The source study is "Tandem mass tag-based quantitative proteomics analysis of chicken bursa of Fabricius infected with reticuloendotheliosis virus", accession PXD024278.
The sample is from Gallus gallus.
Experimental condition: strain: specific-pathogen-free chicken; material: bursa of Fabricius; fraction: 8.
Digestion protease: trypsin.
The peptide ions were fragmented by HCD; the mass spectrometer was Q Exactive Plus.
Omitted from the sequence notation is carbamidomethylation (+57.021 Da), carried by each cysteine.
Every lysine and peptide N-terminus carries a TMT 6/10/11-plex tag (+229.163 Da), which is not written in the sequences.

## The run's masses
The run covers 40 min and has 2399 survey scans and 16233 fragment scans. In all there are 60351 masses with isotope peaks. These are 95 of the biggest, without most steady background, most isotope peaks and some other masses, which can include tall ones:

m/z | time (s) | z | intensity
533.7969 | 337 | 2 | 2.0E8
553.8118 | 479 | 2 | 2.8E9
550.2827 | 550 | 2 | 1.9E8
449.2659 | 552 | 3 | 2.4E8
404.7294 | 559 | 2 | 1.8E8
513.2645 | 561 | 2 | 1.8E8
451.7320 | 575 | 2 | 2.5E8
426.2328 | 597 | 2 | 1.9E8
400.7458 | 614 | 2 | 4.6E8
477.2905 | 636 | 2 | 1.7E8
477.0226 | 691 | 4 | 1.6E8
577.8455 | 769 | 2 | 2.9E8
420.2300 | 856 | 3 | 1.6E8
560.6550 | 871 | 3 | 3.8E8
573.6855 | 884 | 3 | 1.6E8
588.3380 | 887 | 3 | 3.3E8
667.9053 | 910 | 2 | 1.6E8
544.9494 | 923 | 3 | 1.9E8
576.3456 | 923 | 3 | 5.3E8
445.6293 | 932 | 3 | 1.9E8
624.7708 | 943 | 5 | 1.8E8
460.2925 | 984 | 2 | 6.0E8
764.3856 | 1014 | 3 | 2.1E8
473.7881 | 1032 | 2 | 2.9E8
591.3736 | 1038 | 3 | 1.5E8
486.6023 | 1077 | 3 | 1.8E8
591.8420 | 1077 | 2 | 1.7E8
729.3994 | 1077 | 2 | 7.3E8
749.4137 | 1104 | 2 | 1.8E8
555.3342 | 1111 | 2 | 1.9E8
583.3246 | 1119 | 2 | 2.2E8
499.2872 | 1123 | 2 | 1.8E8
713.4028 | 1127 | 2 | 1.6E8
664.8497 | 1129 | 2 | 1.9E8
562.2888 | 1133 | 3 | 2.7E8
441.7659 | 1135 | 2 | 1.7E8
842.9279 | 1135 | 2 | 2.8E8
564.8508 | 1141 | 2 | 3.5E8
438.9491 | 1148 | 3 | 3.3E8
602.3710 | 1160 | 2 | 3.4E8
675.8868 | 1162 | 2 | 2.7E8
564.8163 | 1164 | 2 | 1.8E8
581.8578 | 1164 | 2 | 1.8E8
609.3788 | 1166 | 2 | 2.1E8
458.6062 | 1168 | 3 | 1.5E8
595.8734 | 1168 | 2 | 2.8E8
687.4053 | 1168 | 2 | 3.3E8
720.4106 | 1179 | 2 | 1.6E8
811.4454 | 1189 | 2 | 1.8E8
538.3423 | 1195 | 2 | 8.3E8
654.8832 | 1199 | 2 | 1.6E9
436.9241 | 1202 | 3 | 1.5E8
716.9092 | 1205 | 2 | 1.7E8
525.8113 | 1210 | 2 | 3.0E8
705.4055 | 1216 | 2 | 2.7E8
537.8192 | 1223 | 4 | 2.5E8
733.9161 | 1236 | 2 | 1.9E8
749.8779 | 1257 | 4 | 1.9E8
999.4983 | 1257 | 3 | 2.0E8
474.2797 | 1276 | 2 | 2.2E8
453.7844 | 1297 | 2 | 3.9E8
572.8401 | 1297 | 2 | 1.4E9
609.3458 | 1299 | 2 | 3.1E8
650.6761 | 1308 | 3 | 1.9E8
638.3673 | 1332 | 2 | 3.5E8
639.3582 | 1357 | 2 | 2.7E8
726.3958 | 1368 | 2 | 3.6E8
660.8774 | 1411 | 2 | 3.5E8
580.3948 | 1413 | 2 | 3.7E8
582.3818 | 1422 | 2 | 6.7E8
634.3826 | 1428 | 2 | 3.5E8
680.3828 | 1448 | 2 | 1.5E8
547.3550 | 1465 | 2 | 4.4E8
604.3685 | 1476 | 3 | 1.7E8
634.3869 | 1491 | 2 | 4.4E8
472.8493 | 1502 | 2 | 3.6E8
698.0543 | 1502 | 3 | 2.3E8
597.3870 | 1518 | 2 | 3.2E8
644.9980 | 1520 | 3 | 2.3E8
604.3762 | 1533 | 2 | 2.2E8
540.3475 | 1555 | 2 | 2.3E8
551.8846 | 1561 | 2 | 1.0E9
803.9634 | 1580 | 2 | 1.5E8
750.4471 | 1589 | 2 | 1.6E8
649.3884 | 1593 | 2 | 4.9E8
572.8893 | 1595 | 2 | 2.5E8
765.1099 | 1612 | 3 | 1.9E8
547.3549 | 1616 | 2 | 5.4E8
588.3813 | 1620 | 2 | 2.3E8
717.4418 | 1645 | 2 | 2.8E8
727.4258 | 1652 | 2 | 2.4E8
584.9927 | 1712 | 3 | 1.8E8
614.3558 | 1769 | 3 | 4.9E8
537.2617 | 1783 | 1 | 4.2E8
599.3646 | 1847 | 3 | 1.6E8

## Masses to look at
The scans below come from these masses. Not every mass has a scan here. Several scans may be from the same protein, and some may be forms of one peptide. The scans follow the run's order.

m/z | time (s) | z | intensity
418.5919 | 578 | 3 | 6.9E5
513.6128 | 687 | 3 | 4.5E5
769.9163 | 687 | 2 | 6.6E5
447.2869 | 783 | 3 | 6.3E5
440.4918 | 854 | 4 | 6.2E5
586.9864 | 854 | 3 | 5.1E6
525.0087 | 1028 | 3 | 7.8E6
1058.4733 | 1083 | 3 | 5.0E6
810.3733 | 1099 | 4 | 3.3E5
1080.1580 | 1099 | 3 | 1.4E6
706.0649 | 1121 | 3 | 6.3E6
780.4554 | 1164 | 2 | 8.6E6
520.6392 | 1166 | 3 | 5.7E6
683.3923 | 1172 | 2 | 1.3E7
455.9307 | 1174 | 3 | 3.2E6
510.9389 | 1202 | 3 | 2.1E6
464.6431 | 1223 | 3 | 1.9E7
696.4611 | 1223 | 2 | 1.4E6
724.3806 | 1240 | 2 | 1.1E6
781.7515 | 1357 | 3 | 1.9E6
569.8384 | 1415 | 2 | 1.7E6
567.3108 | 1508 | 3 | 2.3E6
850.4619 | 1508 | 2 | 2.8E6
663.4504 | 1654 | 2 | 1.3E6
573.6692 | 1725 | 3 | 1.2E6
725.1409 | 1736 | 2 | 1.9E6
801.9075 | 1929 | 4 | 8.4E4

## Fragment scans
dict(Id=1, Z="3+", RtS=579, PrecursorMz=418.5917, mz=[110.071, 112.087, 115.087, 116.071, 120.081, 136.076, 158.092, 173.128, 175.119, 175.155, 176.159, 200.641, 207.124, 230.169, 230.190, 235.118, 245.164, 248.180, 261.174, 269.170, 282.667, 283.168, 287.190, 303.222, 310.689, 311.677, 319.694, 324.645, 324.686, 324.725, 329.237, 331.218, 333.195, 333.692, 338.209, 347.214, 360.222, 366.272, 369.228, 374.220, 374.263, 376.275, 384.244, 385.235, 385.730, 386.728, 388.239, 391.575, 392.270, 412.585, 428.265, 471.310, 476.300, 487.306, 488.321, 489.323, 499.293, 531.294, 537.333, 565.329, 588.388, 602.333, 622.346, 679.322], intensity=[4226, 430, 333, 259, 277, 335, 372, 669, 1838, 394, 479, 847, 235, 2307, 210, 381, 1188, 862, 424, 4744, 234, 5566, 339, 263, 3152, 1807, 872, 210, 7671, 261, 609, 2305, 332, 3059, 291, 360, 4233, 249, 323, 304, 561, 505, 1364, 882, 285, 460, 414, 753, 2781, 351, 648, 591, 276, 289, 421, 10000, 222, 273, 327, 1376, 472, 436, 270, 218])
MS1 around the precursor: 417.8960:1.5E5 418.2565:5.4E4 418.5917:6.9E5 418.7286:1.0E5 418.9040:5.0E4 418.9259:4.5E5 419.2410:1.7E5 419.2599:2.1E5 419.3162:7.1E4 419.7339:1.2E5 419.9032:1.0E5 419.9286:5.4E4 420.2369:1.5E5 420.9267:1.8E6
Interpretation: TPHTVP[Oxidation]K
Estimated confidence: 0.90
Ions assigned: 376.275 (y1); 489.323 (y2); 245.164 (y2(2+)); 588.388 (y3); 331.218 (b1); 428.265 (b2); 565.329 (b3); 283.168 (b3(2+)); 333.692 (b4(2+)); 471.310 (y2-H2O); 324.686 (b4-H2O(2+)); 374.220 (b5-H2O(2+)); 303.222 (a1); 537.333 (a3); 412.585 (parent-H2O(3+)); 207.124 (internal PH-CO); 235.118 (internal PH); 110.071 (imm. H); 230.169 (whole tag)

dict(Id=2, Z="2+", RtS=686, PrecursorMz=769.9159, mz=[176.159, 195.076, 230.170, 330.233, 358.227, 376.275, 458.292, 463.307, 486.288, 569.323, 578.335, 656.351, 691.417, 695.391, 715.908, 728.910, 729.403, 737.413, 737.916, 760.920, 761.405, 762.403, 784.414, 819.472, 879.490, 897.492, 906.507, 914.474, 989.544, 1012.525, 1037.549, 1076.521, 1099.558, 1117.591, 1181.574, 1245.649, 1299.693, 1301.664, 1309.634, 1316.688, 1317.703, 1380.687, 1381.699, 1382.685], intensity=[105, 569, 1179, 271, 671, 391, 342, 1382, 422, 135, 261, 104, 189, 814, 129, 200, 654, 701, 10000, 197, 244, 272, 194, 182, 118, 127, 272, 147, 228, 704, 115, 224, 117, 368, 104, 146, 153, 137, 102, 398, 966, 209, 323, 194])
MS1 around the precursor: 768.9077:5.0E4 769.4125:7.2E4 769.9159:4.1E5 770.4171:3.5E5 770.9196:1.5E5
Interpretation: QQM[Oxidation]SQLDSK
Estimated confidence: 0.99
Ions assigned: 376.275 (y1); 463.307 (y2); 578.335 (y3); 691.417 (y4); 819.472 (y5); 906.507 (y6); 358.227 (b1); 486.288 (b2); 1076.521 (b7); 989.544 (y7-CH4SO); 569.323 (b3-CH4SO); 656.351 (b4-CH4SO); 784.414 (b5-CH4SO); 897.492 (b6-CH4SO); 1012.525 (b7-CH4SO); 1099.558 (b8-CH4SO); 330.233 (a1); 458.292 (a2); 737.916 (parent-CH4SO(2+)); 761.405 (parent-NH3(2+)); 230.170 (whole tag)

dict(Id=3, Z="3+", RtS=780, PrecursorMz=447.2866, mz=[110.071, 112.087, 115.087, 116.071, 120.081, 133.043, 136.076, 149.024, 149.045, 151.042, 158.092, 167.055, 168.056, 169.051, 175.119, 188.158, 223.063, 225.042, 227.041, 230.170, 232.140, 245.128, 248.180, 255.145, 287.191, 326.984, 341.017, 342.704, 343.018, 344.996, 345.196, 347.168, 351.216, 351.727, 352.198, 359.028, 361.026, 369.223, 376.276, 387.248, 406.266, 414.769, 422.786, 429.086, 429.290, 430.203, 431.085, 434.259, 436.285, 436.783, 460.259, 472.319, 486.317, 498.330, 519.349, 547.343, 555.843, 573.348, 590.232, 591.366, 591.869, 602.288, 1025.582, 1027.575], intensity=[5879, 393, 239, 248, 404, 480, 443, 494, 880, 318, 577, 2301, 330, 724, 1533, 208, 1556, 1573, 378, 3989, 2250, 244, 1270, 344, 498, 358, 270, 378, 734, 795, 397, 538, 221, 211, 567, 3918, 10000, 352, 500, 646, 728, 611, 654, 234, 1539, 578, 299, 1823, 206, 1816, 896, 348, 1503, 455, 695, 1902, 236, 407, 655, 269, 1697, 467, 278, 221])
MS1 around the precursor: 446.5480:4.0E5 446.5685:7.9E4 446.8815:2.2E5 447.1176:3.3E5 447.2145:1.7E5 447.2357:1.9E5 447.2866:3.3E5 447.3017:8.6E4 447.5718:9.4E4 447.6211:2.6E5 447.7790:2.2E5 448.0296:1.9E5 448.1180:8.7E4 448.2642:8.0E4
Interpretation: DKAVVPPR
Estimated confidence: 0.90
Ions assigned: 175.119 (y1); 369.223 (y3); 498.330 (y7(2+)); 345.196 (b1); 351.727 (b2(2+)); 387.248 (b3(2+)); 436.783 (b4(2+)); 486.317 (b5(2+)); 158.092 (y1-NH3); 255.145 (y2-NH3); 351.216 (y3-H2O); 352.198 (y3-NH3); 112.087 (imm. R-NH3); 230.170 (whole tag)

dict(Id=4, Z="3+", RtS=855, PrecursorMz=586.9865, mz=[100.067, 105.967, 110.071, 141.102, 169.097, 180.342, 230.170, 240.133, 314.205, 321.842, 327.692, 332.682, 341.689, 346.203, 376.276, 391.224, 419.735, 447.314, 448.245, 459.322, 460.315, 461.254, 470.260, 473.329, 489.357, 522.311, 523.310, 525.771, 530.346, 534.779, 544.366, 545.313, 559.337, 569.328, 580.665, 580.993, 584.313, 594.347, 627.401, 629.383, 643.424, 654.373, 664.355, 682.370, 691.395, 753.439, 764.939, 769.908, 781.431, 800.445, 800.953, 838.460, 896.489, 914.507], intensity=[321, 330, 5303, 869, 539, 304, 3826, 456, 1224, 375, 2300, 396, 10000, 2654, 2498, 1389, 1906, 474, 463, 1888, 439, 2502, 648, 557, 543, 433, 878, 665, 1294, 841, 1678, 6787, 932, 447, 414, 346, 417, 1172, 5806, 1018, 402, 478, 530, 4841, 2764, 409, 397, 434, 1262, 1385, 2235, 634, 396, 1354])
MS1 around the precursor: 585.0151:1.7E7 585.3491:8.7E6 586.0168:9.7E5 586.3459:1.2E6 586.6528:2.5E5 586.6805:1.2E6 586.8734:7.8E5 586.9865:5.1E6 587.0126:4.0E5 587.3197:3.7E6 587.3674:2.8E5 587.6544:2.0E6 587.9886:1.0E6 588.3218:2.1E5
Interpretation: LSDHVGTEPAM[Oxidation]K
Estimated confidence: 0.99
Ions assigned: 376.276 (y1); 523.310 (y2); 594.347 (y3); 691.395 (y4); 346.203 (y4(2+)); 461.254 (y6(2+)); 545.313 (b3); 682.370 (b4); 341.689 (b4(2+)); 391.224 (b5(2+)); 838.460 (b6); 419.735 (b6(2+)); 470.260 (b7(2+)); 534.779 (b8(2+)); 530.346 (y3-CH4SO); 627.401 (y4-CH4SO); 314.205 (y4-CH4SO(2+)); 914.507 (y7-CH4SO); 664.355 (b4-H2O); 332.682 (b4-H2O(2+)); 525.771 (b8-H2O(2+)); 654.373 (a4); 141.102 (internal PA-CO); 169.097 (internal PA); 110.071 (imm. H); 230.170 (whole tag)

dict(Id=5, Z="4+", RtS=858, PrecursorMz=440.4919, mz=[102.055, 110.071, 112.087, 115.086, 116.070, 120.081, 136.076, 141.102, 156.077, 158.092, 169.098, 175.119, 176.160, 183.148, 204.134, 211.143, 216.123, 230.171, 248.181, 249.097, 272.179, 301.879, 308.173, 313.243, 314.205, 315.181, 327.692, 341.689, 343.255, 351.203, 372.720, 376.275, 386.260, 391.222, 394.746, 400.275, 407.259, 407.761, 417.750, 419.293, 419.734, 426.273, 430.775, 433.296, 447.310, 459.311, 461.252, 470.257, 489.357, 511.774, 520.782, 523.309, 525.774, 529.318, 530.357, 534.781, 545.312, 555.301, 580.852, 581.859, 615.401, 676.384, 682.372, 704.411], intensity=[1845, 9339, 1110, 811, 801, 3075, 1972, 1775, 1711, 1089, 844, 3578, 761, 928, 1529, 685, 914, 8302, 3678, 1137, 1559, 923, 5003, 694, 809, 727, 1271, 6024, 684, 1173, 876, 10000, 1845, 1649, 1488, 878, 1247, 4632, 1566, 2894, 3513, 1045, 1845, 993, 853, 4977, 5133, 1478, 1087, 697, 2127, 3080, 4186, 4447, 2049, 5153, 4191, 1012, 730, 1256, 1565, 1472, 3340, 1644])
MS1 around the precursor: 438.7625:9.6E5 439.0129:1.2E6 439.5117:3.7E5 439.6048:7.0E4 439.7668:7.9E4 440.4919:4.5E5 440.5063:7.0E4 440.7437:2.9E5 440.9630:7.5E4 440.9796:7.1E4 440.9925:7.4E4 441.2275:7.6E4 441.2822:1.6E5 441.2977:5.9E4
The same neutral mass as scan 4, in a different charge state and at about the same time. The peaks in common include that scan's b4(2+), b5(2+), b6(2+), b7(2+), b8(2+), y1, y2 and y6(2+).
Interpretation: LSDHVGTEPAM[Oxidation]K
Estimated confidence: 0.99
Ions assigned: 376.275 (y1); 523.309 (y2); 461.252 (y6(2+)); 343.255 (b1); 545.312 (b3); 682.372 (b4); 341.689 (b4(2+)); 391.222 (b5(2+)); 419.734 (b6(2+)); 470.257 (b7(2+)); 534.781 (b8(2+)); 459.311 (y2-CH4SO); 525.774 (b8-H2O(2+)); 102.055 (imm. E); 110.071 (imm. H); 230.171 (whole tag)

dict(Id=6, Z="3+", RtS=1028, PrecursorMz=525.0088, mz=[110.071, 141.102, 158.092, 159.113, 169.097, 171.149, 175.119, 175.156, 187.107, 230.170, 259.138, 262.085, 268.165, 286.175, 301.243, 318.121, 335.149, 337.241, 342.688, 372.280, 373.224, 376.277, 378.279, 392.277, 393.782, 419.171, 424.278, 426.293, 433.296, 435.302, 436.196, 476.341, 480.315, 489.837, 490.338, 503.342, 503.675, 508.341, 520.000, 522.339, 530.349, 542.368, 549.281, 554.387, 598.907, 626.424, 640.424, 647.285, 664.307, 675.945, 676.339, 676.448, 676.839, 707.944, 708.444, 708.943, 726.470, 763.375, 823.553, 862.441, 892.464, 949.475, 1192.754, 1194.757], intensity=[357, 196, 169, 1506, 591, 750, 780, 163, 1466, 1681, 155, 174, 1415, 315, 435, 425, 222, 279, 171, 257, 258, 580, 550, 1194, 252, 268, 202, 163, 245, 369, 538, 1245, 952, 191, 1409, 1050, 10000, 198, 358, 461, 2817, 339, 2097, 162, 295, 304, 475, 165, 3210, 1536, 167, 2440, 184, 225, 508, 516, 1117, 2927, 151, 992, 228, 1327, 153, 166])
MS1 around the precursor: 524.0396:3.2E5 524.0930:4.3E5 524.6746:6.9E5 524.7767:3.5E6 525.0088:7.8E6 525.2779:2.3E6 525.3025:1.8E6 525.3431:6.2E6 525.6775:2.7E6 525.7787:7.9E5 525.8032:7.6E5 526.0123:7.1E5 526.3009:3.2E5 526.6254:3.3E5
Interpretation: M[Oxidation]LKPVPGK
Estimated confidence: 0.90
Ions assigned: 376.277 (y1); 433.296 (y2); 530.349 (y3); 726.470 (y5); 542.368 (y6(2+)); 598.907 (y7(2+)); 424.278 (b3(2+)); 522.339 (b5(2+)); 426.293 (b2-CH4SO); 503.675 (parent-CH4SO(3+)); 230.170 (whole tag)

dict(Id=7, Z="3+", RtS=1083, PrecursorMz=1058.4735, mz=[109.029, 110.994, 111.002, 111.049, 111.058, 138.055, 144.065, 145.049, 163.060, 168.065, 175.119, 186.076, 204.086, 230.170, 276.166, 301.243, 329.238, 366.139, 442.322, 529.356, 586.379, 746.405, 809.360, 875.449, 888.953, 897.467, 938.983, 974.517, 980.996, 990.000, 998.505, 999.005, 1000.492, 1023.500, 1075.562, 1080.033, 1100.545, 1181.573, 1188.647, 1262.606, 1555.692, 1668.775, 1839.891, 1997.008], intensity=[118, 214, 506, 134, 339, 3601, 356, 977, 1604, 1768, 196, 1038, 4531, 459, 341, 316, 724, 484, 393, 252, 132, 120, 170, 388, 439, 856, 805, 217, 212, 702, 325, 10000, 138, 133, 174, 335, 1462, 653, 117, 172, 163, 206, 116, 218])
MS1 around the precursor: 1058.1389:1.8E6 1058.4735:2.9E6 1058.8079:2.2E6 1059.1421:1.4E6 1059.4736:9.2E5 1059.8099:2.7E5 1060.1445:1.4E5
Interpretation: VLSGCEVTISN[Glycan:HexNAc2Hex6]ETR isolated at M+1
Estimated confidence: 0.90
Ions assigned: 175.119 (y1); 276.166 (y2); 329.238 (b1); 442.322 (b2); 529.356 (b3); 586.379 (b4); 746.405 (b5); 875.449 (b6); 974.517 (b7); 1075.562 (b8); 1188.647 (b9); 301.243 (a1); 138.055 (oxonium HexNAc fragment); 144.065 (oxonium HexNAc fragment); 168.065 (oxonium HexNAc-2H2O); 186.076 (oxonium HexNAc-H2O); 204.086 (oxonium HexNAc); 366.139 (oxonium HexHexNAc); 897.467 (Y0(2+)); 999.005 (Y1(2+)); 1100.545 (Y2(2+)); 1181.573 (Y3(2+)); 1262.606 (Y4(2+)); 1997.008 (Y1); 230.170 (whole tag)

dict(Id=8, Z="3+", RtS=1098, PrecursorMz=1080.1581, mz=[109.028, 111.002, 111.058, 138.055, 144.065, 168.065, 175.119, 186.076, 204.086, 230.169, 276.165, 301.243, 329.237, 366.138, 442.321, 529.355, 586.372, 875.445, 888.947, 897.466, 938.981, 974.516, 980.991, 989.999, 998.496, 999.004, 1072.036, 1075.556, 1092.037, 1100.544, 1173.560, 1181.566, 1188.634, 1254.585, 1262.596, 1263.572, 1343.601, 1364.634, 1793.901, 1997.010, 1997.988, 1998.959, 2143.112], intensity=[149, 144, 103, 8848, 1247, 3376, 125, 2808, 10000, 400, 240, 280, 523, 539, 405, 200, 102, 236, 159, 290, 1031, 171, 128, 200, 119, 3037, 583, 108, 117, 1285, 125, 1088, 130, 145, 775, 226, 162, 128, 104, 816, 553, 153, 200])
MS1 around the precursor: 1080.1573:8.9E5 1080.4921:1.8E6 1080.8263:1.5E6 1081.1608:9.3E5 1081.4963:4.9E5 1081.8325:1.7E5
Interpretation: VLSGCEVTISN[Glycan:HexNAc4Hex3Fuc1]ETR
Estimated confidence: 0.90
Ions assigned: 175.119 (y1); 276.165 (y2); 329.237 (b1); 442.321 (b2); 529.355 (b3); 586.372 (b4); 875.445 (b6); 974.516 (b7); 1075.556 (b8); 1188.634 (b9); 301.243 (a1); 138.055 (oxonium HexNAc fragment); 144.065 (oxonium HexNAc fragment); 168.065 (oxonium HexNAc-2H2O); 186.076 (oxonium HexNAc-H2O); 204.086 (oxonium HexNAc); 366.138 (oxonium HexHexNAc); 897.466 (Y0(2+)); 999.004 (Y1(2+)); 1072.036 (Y1+Fuc(2+)); 1100.544 (Y2(2+)); 1173.560 (Y2+Fuc(2+)); 1181.566 (Y3(2+)); 1262.596 (Y4(2+)); 1793.901 (Y0); 1997.010 (Y1); 230.169 (whole tag)

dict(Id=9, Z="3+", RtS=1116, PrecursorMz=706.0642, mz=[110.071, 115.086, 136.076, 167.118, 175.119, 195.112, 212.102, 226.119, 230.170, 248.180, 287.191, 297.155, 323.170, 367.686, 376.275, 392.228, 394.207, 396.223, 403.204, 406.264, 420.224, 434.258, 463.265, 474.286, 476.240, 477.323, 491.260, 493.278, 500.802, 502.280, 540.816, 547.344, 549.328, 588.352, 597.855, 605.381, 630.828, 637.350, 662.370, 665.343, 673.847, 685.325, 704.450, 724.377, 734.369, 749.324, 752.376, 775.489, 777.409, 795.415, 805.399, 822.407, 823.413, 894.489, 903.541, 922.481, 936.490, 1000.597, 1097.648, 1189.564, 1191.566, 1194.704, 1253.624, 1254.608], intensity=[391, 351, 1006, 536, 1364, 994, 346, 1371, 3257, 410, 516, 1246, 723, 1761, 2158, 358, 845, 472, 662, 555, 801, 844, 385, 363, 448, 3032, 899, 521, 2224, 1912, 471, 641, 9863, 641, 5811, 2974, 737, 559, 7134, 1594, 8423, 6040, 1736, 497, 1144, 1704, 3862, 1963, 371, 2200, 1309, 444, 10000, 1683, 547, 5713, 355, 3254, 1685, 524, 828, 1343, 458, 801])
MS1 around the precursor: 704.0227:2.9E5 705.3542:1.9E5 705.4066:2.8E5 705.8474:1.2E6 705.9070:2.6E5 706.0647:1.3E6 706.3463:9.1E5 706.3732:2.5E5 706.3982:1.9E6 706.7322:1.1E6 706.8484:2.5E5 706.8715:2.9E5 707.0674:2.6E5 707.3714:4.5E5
Interpretation: SGQYSAVPPPQAVQTK
Estimated confidence: 0.99
Ions assigned: 376.275 (y1); 477.323 (y2); 605.381 (y3); 704.450 (y4); 775.489 (y5); 903.541 (y6); 1000.597 (y7); 500.802 (y7(2+)); 1097.648 (y8); 549.328 (y8(2+)); 1194.704 (y9); 597.855 (y9(2+)); 502.280 (b3); 665.343 (b4); 752.376 (b5); 823.413 (b6); 922.481 (b7); 588.352 (y3-NH3); 540.816 (y8-NH3(2+)); 734.369 (b5-H2O); 805.399 (b6-H2O); 474.286 (a3); 637.350 (a4); 724.377 (a5); 795.415 (a6); 894.489 (a7); 167.118 (internal PP-CO); 195.112 (internal PP); 226.119 (internal PQ); 297.155 (internal PQA); 323.170 (internal PPQ); 394.207 (internal PPQA); 396.223 (internal PQAV); 420.224 (internal PPPQ); 491.260 (internal PPPQA); 493.278 (internal PPQAV); 136.076 (imm. Y); 230.170 (whole tag)

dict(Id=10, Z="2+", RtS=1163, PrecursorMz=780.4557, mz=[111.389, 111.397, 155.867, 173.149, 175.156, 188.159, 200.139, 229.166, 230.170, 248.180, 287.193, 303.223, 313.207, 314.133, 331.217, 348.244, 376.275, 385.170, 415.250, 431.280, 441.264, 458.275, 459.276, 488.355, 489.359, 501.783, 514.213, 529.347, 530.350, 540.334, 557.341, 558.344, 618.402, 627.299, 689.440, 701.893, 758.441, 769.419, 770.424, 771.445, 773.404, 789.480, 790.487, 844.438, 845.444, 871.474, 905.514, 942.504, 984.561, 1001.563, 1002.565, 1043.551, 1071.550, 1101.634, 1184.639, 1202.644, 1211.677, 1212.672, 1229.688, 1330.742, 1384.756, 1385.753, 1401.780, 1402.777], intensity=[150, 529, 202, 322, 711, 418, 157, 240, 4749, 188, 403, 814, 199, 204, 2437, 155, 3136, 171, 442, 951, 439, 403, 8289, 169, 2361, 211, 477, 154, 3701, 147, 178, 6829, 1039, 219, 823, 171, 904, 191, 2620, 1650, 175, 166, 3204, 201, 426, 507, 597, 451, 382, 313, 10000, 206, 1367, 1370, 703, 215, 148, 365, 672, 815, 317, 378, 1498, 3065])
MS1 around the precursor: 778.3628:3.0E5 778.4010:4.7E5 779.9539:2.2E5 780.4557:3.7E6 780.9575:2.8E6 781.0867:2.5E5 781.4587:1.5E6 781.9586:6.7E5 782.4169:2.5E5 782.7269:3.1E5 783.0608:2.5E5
Interpretation: TQVPDTAELK
Estimated confidence: 0.99
Ions assigned: 376.275 (y1); 489.359 (y2); 618.402 (y3); 689.440 (y4); 790.487 (y5); 905.514 (y6); 1002.565 (y7); 501.783 (y7(2+)); 1101.634 (y8); 1229.688 (y9); 331.217 (b1); 459.276 (b2); 558.344 (b3); 770.424 (b5); 871.474 (b6); 942.504 (b7); 1071.550 (b8); 1184.639 (b9); 984.561 (y7-H2O); 1211.677 (y9-H2O); 1212.672 (y9-NH3); 441.264 (b2-H2O); 540.334 (b3-H2O); 303.223 (a1); 431.280 (a2); 530.350 (a3); 1043.551 (a8); 771.445 (parent-H2O(2+)); 314.133 (internal PDT); 385.170 (internal PDTA); 514.213 (internal PDTAE); 627.299 (internal PDTAEL); 230.170 (whole tag)

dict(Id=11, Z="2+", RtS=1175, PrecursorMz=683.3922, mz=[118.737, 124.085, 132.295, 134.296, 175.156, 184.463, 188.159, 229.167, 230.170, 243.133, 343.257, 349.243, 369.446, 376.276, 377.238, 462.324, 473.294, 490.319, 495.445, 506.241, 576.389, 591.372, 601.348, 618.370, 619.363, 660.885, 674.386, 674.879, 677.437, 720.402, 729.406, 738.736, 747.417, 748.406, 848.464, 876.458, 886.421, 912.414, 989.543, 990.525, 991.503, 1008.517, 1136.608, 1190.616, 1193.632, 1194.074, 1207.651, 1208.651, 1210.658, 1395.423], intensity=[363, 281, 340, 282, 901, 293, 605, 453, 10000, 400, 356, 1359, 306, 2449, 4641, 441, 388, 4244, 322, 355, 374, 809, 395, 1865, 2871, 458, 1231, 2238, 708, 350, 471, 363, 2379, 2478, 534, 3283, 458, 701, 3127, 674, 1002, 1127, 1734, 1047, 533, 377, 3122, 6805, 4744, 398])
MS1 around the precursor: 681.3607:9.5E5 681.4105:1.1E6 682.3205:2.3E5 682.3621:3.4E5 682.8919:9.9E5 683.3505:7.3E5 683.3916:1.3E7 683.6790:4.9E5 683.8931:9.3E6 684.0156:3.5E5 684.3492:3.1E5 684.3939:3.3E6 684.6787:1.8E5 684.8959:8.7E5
Interpretation: FLEQENK
Estimated confidence: 0.90
Competing matches: FLENEQK - 0.05
More than one peptide fits the precursor and some of the fragments.
Ions assigned for the first candidate: 376.276 (y1); 989.543 (y6); 377.238 (b1); 490.319 (b2); 619.363 (b3); 747.417 (b4); 876.458 (b5); 990.525 (b6); 473.294 (y2-NH3); 601.348 (b3-H2O); 729.406 (b4-H2O); 349.243 (a1); 462.324 (a2); 591.372 (a3); 848.464 (a5); 674.386 (parent-H2O(2+)); 674.879 (parent-NH3(2+)); 243.133 (internal LE); 230.170 (whole tag)

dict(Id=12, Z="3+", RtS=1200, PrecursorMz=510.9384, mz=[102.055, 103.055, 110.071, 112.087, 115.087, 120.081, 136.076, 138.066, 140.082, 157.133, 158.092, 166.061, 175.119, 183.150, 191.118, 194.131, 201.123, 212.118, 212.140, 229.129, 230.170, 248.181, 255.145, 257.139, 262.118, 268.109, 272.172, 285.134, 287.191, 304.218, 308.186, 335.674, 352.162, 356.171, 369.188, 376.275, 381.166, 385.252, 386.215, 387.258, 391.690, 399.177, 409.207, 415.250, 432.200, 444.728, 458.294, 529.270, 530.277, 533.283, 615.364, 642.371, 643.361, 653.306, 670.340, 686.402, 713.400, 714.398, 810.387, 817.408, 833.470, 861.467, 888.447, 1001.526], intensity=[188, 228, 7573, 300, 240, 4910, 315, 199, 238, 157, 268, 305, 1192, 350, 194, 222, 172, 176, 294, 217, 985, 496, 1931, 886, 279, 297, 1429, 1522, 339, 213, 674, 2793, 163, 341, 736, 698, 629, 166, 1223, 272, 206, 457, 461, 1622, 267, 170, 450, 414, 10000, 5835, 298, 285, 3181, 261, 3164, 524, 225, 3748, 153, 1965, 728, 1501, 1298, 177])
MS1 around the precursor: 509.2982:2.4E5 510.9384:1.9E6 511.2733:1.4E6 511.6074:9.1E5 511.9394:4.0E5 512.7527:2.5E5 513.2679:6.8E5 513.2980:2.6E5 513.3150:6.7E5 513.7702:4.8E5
Interpretation: GQDIAFHFNPR
Estimated confidence: 0.99
Ions assigned: 175.119 (y1); 272.172 (y2); 386.215 (y3); 533.283 (y4); 670.340 (y5); 335.674 (y5(2+)); 817.408 (y6); 409.207 (y6(2+)); 888.447 (y7); 444.728 (y7(2+)); 1001.526 (y8); 287.191 (b1); 415.250 (b2); 530.277 (b3); 643.361 (b4); 714.398 (b5); 861.467 (b6); 158.092 (y1-NH3); 255.145 (y2-NH3); 369.188 (y3-NH3); 387.258 (a2); 615.364 (a4); 686.402 (a5); 833.470 (a6); 257.139 (internal FH-CO); 262.118 (internal FN); 285.134 (internal FH); 356.171 (internal AFH); 399.177 (internal HFN); 432.200 (internal FHF); 110.071 (imm. H); 112.087 (imm. R-NH3); 120.081 (imm. F); 230.170 (whole tag)

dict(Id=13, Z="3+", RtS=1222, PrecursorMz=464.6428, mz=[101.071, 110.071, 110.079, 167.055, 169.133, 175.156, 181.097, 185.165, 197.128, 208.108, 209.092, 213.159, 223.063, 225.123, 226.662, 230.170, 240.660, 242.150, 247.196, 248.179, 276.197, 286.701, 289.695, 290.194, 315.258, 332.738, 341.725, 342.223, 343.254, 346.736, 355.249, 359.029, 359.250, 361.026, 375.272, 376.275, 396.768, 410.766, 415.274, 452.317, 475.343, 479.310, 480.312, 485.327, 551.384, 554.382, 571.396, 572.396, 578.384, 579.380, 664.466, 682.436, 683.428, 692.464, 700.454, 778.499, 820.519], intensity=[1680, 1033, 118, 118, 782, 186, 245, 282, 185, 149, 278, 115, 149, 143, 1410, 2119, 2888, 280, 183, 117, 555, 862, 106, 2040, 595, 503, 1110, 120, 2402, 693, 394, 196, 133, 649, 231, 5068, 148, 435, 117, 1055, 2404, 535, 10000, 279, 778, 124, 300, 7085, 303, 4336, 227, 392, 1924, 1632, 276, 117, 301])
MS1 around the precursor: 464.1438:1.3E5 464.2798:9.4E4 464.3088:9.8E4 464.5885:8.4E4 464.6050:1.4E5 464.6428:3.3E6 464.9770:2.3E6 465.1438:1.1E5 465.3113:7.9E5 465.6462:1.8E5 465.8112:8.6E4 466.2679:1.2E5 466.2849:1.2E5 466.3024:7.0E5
Interpretation: LHVLQPVK
Estimated confidence: 0.99
Ions assigned: 376.275 (y1); 475.343 (y2); 572.396 (y3); 286.701 (y3(2+)); 700.454 (y4); 343.254 (b1); 480.312 (b2); 240.660 (b2(2+)); 579.380 (b3); 290.194 (b3(2+)); 692.464 (b4); 346.736 (b4(2+)); 820.519 (b5); 410.766 (b5(2+)); 359.250 (y1-NH3); 554.382 (y3-H2O); 683.428 (y4-NH3); 315.258 (a1); 452.317 (a2); 551.384 (a3); 664.466 (a4); 169.133 (internal PV-CO); 185.165 (internal VL-CO); 197.128 (internal PV); 213.159 (internal VL); 242.150 (internal LQ); 101.071 (imm. Q); 110.071 (imm. H); 230.170 (whole tag)

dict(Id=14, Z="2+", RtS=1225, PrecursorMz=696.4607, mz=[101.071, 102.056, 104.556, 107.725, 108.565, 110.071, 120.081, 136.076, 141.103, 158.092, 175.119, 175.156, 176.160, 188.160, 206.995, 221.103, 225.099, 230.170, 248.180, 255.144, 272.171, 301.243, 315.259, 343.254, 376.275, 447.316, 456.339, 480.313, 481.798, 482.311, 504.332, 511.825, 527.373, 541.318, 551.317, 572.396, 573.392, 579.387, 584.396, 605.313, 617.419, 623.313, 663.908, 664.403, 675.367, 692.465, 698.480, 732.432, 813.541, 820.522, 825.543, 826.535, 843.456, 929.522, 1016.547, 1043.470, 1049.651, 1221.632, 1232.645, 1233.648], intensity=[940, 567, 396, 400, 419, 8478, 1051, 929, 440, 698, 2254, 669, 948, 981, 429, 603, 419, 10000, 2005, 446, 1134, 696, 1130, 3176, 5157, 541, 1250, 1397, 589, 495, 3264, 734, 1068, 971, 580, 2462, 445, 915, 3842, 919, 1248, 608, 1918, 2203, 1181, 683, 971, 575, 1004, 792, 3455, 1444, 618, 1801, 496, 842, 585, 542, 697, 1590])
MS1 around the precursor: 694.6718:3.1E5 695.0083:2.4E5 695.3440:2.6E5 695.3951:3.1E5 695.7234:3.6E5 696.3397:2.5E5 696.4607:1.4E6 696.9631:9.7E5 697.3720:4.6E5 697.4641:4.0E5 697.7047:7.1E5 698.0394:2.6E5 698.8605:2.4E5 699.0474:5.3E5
Same neutral mass as scan 13, in a different charge state and at about the same time. Shared peaks include that scan's b1, b2, b4, b5, y1 and y3.
Interpretation: LHVLQPVK
Estimated confidence: 0.98
Ions assigned: 376.275 (y1); 572.396 (y3); 813.541 (y5); 343.254 (b1); 480.313 (b2); 692.465 (b4); 820.522 (b5); 315.259 (a1); 101.071 (imm. Q); 110.071 (imm. H); 230.170 (whole tag)

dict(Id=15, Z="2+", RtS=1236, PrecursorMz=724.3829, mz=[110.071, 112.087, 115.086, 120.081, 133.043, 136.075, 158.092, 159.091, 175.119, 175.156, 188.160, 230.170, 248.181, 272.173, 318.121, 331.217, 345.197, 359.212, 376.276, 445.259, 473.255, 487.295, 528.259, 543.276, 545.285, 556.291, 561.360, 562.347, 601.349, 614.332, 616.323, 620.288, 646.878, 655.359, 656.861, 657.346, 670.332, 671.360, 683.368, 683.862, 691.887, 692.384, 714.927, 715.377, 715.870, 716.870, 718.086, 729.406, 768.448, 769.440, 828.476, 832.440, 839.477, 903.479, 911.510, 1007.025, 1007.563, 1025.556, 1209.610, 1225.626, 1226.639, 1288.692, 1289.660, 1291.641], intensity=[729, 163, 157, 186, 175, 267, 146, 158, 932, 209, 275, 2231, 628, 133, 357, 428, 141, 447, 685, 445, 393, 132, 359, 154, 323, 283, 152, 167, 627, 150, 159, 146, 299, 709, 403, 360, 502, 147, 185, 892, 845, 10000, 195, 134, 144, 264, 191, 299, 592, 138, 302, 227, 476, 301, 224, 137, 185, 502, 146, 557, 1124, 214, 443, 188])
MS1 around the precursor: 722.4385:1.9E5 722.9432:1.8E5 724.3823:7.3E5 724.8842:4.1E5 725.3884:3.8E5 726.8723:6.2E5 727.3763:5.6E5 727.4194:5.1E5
Interpretation: ENM[Oxidation]VLAPLCR
Estimated confidence: 0.99
Ions assigned: 175.119 (y1); 545.285 (y4); 616.323 (y5); 729.406 (y6); 828.476 (y7); 359.212 (b1); 473.255 (b2); 620.288 (b3); 832.440 (b5); 903.479 (b6); 158.092 (y1-NH3); 318.121 (y2-NH3); 528.259 (y4-NH3); 911.510 (y8-CH4SO); 1025.556 (y9-CH4SO); 556.291 (b3-CH4SO); 655.359 (b4-CH4SO); 768.448 (b5-CH4SO); 839.477 (b6-CH4SO); 331.217 (a1); 445.259 (a2); 692.384 (parent-CH4SO(2+)); 715.377 (parent-H2O(2+)); 715.870 (parent-NH3(2+)); 112.087 (imm. R-NH3); 133.043 (imm. C(cam)); 230.170 (whole tag)

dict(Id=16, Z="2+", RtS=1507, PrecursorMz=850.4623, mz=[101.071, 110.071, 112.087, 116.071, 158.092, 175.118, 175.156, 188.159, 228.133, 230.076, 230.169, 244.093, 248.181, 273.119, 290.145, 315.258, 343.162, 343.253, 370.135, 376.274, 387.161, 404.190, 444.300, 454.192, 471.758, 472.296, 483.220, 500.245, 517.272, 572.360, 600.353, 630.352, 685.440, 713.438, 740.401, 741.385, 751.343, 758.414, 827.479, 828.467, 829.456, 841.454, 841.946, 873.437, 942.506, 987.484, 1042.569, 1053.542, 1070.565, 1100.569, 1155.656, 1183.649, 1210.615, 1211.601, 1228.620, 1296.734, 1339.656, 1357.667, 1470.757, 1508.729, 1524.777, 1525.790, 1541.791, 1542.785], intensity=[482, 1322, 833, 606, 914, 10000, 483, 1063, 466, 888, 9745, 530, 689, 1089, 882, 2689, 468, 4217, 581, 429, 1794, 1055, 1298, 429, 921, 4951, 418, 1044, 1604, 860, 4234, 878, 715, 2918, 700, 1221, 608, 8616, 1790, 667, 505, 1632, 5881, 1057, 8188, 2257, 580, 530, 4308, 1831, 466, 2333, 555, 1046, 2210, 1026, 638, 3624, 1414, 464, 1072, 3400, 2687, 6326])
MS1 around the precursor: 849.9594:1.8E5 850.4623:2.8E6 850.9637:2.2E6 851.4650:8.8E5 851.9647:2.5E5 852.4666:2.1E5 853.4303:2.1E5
Interpretation: LEQLNDQILNDR
Estimated confidence: 0.99
Ions assigned: 175.118 (y1); 290.145 (y2); 404.190 (y3); 517.272 (y4); 630.352 (y5); 758.414 (y6); 873.437 (y7); 987.484 (y8); 1100.569 (y9); 1228.620 (y10); 1357.667 (y11); 343.253 (b1); 472.296 (b2); 600.353 (b3); 713.438 (b4); 827.479 (b5); 942.506 (b6); 1070.565 (b7); 1183.649 (b8); 1296.734 (b9); 1525.790 (b11); 158.092 (y1-NH3); 273.119 (y2-NH3); 387.161 (y3-NH3); 500.245 (y4-NH3); 740.401 (y6-H2O); 741.385 (y6-NH3); 1210.615 (y10-H2O); 1211.601 (y10-NH3); 1339.656 (y11-H2O); 1053.542 (b7-NH3); 315.258 (a1); 444.300 (a2); 572.360 (a3); 685.440 (a4); 1042.569 (a7); 1155.656 (a8); 841.454 (parent-H2O(2+)); 841.946 (parent-NH3(2+)); 228.133 (internal LN); 230.076 (internal ND); 244.093 (internal DQ); 343.162 (internal LND); 101.071 (imm. Q); 112.087 (imm. R-NH3); 230.169 (whole tag)

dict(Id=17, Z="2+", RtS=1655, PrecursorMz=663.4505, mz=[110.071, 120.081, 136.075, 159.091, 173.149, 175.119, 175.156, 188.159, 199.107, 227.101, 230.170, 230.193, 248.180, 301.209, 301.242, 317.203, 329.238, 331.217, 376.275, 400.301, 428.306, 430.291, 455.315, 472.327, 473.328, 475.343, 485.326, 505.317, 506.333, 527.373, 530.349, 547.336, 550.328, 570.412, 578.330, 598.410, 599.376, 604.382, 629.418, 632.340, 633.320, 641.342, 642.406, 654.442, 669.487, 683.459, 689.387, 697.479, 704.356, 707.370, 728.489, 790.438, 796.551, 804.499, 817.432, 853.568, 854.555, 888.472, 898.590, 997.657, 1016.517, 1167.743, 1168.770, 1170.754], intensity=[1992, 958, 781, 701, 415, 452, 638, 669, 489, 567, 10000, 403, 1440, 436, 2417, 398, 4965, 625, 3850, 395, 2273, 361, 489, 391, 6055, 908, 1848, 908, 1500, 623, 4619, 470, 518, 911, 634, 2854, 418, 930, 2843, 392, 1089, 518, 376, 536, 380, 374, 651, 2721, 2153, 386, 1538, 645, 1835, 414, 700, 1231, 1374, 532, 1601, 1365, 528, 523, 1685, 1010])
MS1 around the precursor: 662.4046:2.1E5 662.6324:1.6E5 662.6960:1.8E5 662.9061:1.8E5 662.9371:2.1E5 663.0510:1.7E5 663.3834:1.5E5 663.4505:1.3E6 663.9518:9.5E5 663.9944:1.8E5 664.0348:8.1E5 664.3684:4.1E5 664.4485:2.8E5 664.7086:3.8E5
Interpretation: VVGLVVGPK
Estimated confidence: 0.99
Ions assigned: 376.275 (y1); 473.328 (y2); 530.349 (y3); 629.418 (y4); 728.489 (y5); 898.590 (y7); 997.657 (y8); 329.238 (b1); 428.306 (b2); 485.326 (b3); 598.410 (b4); 697.479 (b5); 796.551 (b6); 853.568 (b7); 455.315 (y2-H2O); 301.242 (a1); 570.412 (a4); 669.487 (a5); 654.442 (parent-H2O(2+)); 230.170 (whole tag)
Probably mixed in: SMGGAAIAPPTSLVEK/3 at m/z 663.05, with 505.317 (y2); 604.382 (y3); 633.320 (b5); 704.356 (b6); 804.499 (y5)

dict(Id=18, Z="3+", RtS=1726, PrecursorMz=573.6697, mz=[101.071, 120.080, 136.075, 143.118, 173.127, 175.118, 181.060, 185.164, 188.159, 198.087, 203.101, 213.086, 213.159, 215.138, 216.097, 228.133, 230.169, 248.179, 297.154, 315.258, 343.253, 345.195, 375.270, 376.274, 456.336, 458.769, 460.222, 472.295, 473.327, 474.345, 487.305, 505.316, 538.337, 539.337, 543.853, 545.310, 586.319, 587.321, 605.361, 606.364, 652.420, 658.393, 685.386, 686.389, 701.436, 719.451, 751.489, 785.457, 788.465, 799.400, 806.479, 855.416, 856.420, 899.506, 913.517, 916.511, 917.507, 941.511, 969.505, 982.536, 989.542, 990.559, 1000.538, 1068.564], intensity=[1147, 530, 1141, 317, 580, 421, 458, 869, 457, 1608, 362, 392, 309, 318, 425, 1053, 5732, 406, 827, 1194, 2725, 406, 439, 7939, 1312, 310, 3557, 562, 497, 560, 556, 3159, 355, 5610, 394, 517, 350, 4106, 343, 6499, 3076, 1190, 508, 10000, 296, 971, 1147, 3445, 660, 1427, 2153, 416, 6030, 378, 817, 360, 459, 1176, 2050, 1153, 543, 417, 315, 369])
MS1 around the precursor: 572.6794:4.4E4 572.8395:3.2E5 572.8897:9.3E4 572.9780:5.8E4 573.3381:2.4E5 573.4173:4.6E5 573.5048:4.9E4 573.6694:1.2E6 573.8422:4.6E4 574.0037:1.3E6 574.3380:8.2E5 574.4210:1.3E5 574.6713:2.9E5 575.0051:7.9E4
Interpretation: DDLIVQSLTEK
Estimated confidence: 0.99
Ions assigned: 376.274 (y1); 505.316 (y2); 606.364 (y3); 719.451 (y4); 806.479 (y5); 345.195 (b1); 460.222 (b2); 686.389 (b4); 785.457 (b5); 913.517 (b6); 1000.538 (b7); 487.305 (y2-H2O); 701.436 (y4-H2O); 788.465 (y5-H2O); 917.507 (y6-NH3); 458.769 (y6-H2O(2+)); 982.536 (b7-H2O); 545.310 (a3); 658.393 (a4); 185.164 (internal IV-CO); 198.087 (internal QS-H2O); 213.159 (internal IV); 215.138 (internal LT); 216.097 (internal QS); 228.133 (internal VQ); 101.071 (imm. Q); 230.169 (whole tag)

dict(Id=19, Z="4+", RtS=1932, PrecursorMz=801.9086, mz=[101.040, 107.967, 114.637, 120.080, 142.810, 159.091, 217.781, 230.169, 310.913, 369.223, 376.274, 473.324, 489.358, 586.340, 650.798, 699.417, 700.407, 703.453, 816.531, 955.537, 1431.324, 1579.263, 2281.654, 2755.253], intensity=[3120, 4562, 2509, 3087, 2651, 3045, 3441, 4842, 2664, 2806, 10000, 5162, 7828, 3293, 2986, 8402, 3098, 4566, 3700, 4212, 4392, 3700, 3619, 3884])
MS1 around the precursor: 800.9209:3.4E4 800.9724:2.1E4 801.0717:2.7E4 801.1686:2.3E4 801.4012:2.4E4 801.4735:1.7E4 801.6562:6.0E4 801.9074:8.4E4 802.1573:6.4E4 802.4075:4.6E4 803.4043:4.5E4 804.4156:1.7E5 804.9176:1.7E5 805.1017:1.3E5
Interpretation: LQDIQQQCDDNENNCLGIIDVIK isolated at M+1
Estimated confidence: 0.90
Ions assigned: 376.274 (y1); 489.358 (y2); 703.453 (y4); 816.531 (y5); 586.340 (b3); 699.417 (b4); 955.537 (b6); 230.169 (whole tag)

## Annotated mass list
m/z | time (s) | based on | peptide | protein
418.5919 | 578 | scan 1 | TPHTVP[Oxidation]K | NOLC1
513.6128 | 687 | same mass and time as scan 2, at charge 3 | QQM[Oxidation]SQLDSK | RUFY1
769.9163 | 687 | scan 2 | QQM[Oxidation]SQLDSK | RUFY1
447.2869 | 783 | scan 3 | DKAVVPPR | CHAF1A
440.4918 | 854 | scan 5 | LSDHVGTEPAM[Oxidation]K | Dolichyl-diphosphooligosaccharide--protein glycosyltransferase subunit 2 (Q5ZM80)
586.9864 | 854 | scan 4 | LSDHVGTEPAM[Oxidation]K | Dolichyl-diphosphooligosaccharide--protein glycosyltransferase subunit 2 (Q5ZM80)
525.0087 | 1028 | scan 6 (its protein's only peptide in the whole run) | M[Oxidation]LKPVPGK | WHSC1 (rests on one peptide)
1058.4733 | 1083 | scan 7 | VLSGCEVTISN[Glycan:HexNAc2Hex6]ETR isolated at M+1 | Dolichyl-diphosphooligosaccharide--protein glycosyltransferase subunit 2 (Q5ZM80)
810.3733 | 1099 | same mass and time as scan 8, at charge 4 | VLSGCEVTISN[Glycan:HexNAc4Hex3Fuc1]ETR | Dolichyl-diphosphooligosaccharide--protein glycosyltransferase subunit 2 (Q5ZM80)
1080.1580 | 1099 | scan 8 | VLSGCEVTISN[Glycan:HexNAc4Hex3Fuc1]ETR | Dolichyl-diphosphooligosaccharide--protein glycosyltransferase subunit 2 (Q5ZM80)
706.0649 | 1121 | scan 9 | SGQYSAVPPPQAVQTK | NOLC1
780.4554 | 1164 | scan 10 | TQVPDTAELK | RUFY1
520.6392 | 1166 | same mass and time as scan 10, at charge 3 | TQVPDTAELK | RUFY1
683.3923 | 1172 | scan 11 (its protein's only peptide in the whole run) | FLEQENK | KRT75 (or a close relative) (rests on one peptide)
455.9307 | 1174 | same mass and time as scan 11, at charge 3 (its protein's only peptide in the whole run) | FLEQENK | KRT75 (or a close relative) (rests on one peptide)
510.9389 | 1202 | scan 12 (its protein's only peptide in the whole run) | GQDIAFHFNPR | Galectin (Q8QGD9) (rests on one peptide)
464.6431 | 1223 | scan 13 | LHVLQPVK | CHAF1A
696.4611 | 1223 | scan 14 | LHVLQPVK | CHAF1A
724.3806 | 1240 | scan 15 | ENM[Oxidation]VLAPLCR | CHAF1A
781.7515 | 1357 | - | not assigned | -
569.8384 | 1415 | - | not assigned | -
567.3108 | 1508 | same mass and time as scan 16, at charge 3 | LEQLNDQILNDR | EMILIN2
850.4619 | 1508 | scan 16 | LEQLNDQILNDR | EMILIN2
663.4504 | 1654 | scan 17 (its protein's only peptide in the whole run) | VVGLVVGPK | MEX3D (rests on one peptide)
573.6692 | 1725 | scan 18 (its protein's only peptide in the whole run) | DDLIVQSLTEK | ARHGEF18 (rests on one peptide)
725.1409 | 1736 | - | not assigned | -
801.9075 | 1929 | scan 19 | LQDIQQQCDDNENNCLGIIDVIK isolated at M+1 | EMILIN2

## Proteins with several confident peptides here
- Scans 1 and 9: 2 peptides of Nucleolar and coiled-body phosphoprotein 1 (NOLC1, A0A8V0Z6M3). These scans cover residues 268-283 and 604-610 of its 692 residues.
- Scans 2 and 10: 2 peptides of RUN and FYVE domain-containing protein 1 (RUFY1, A0A8V0YJI6). These scans cover residues 24-33 and 533-541 of its 706 residues.
- Scans 3, 13, 14 and 15: 3 peptides of Chromatin assembly factor 1 subunit A (CHAF1A, Q5R1T0). These scans cover residues 8-15, 452-461 and 652-659 of its 937 residues.
- Scans 4, 5, 7 and 8: 2 peptides of Dolichyl-diphosphooligosaccharide--protein glycosyltransferase subunit 2 (RCJMB04_2o15, Q5ZM80). These scans cover residues 97-110 and 219-230 of its 631 residues.
- Scans 16 and 19: 2 peptides of EMILIN-2 (EMILIN2, A0A8V0X207). These scans cover residues 331-353 and 674-685 of its 1066 residues.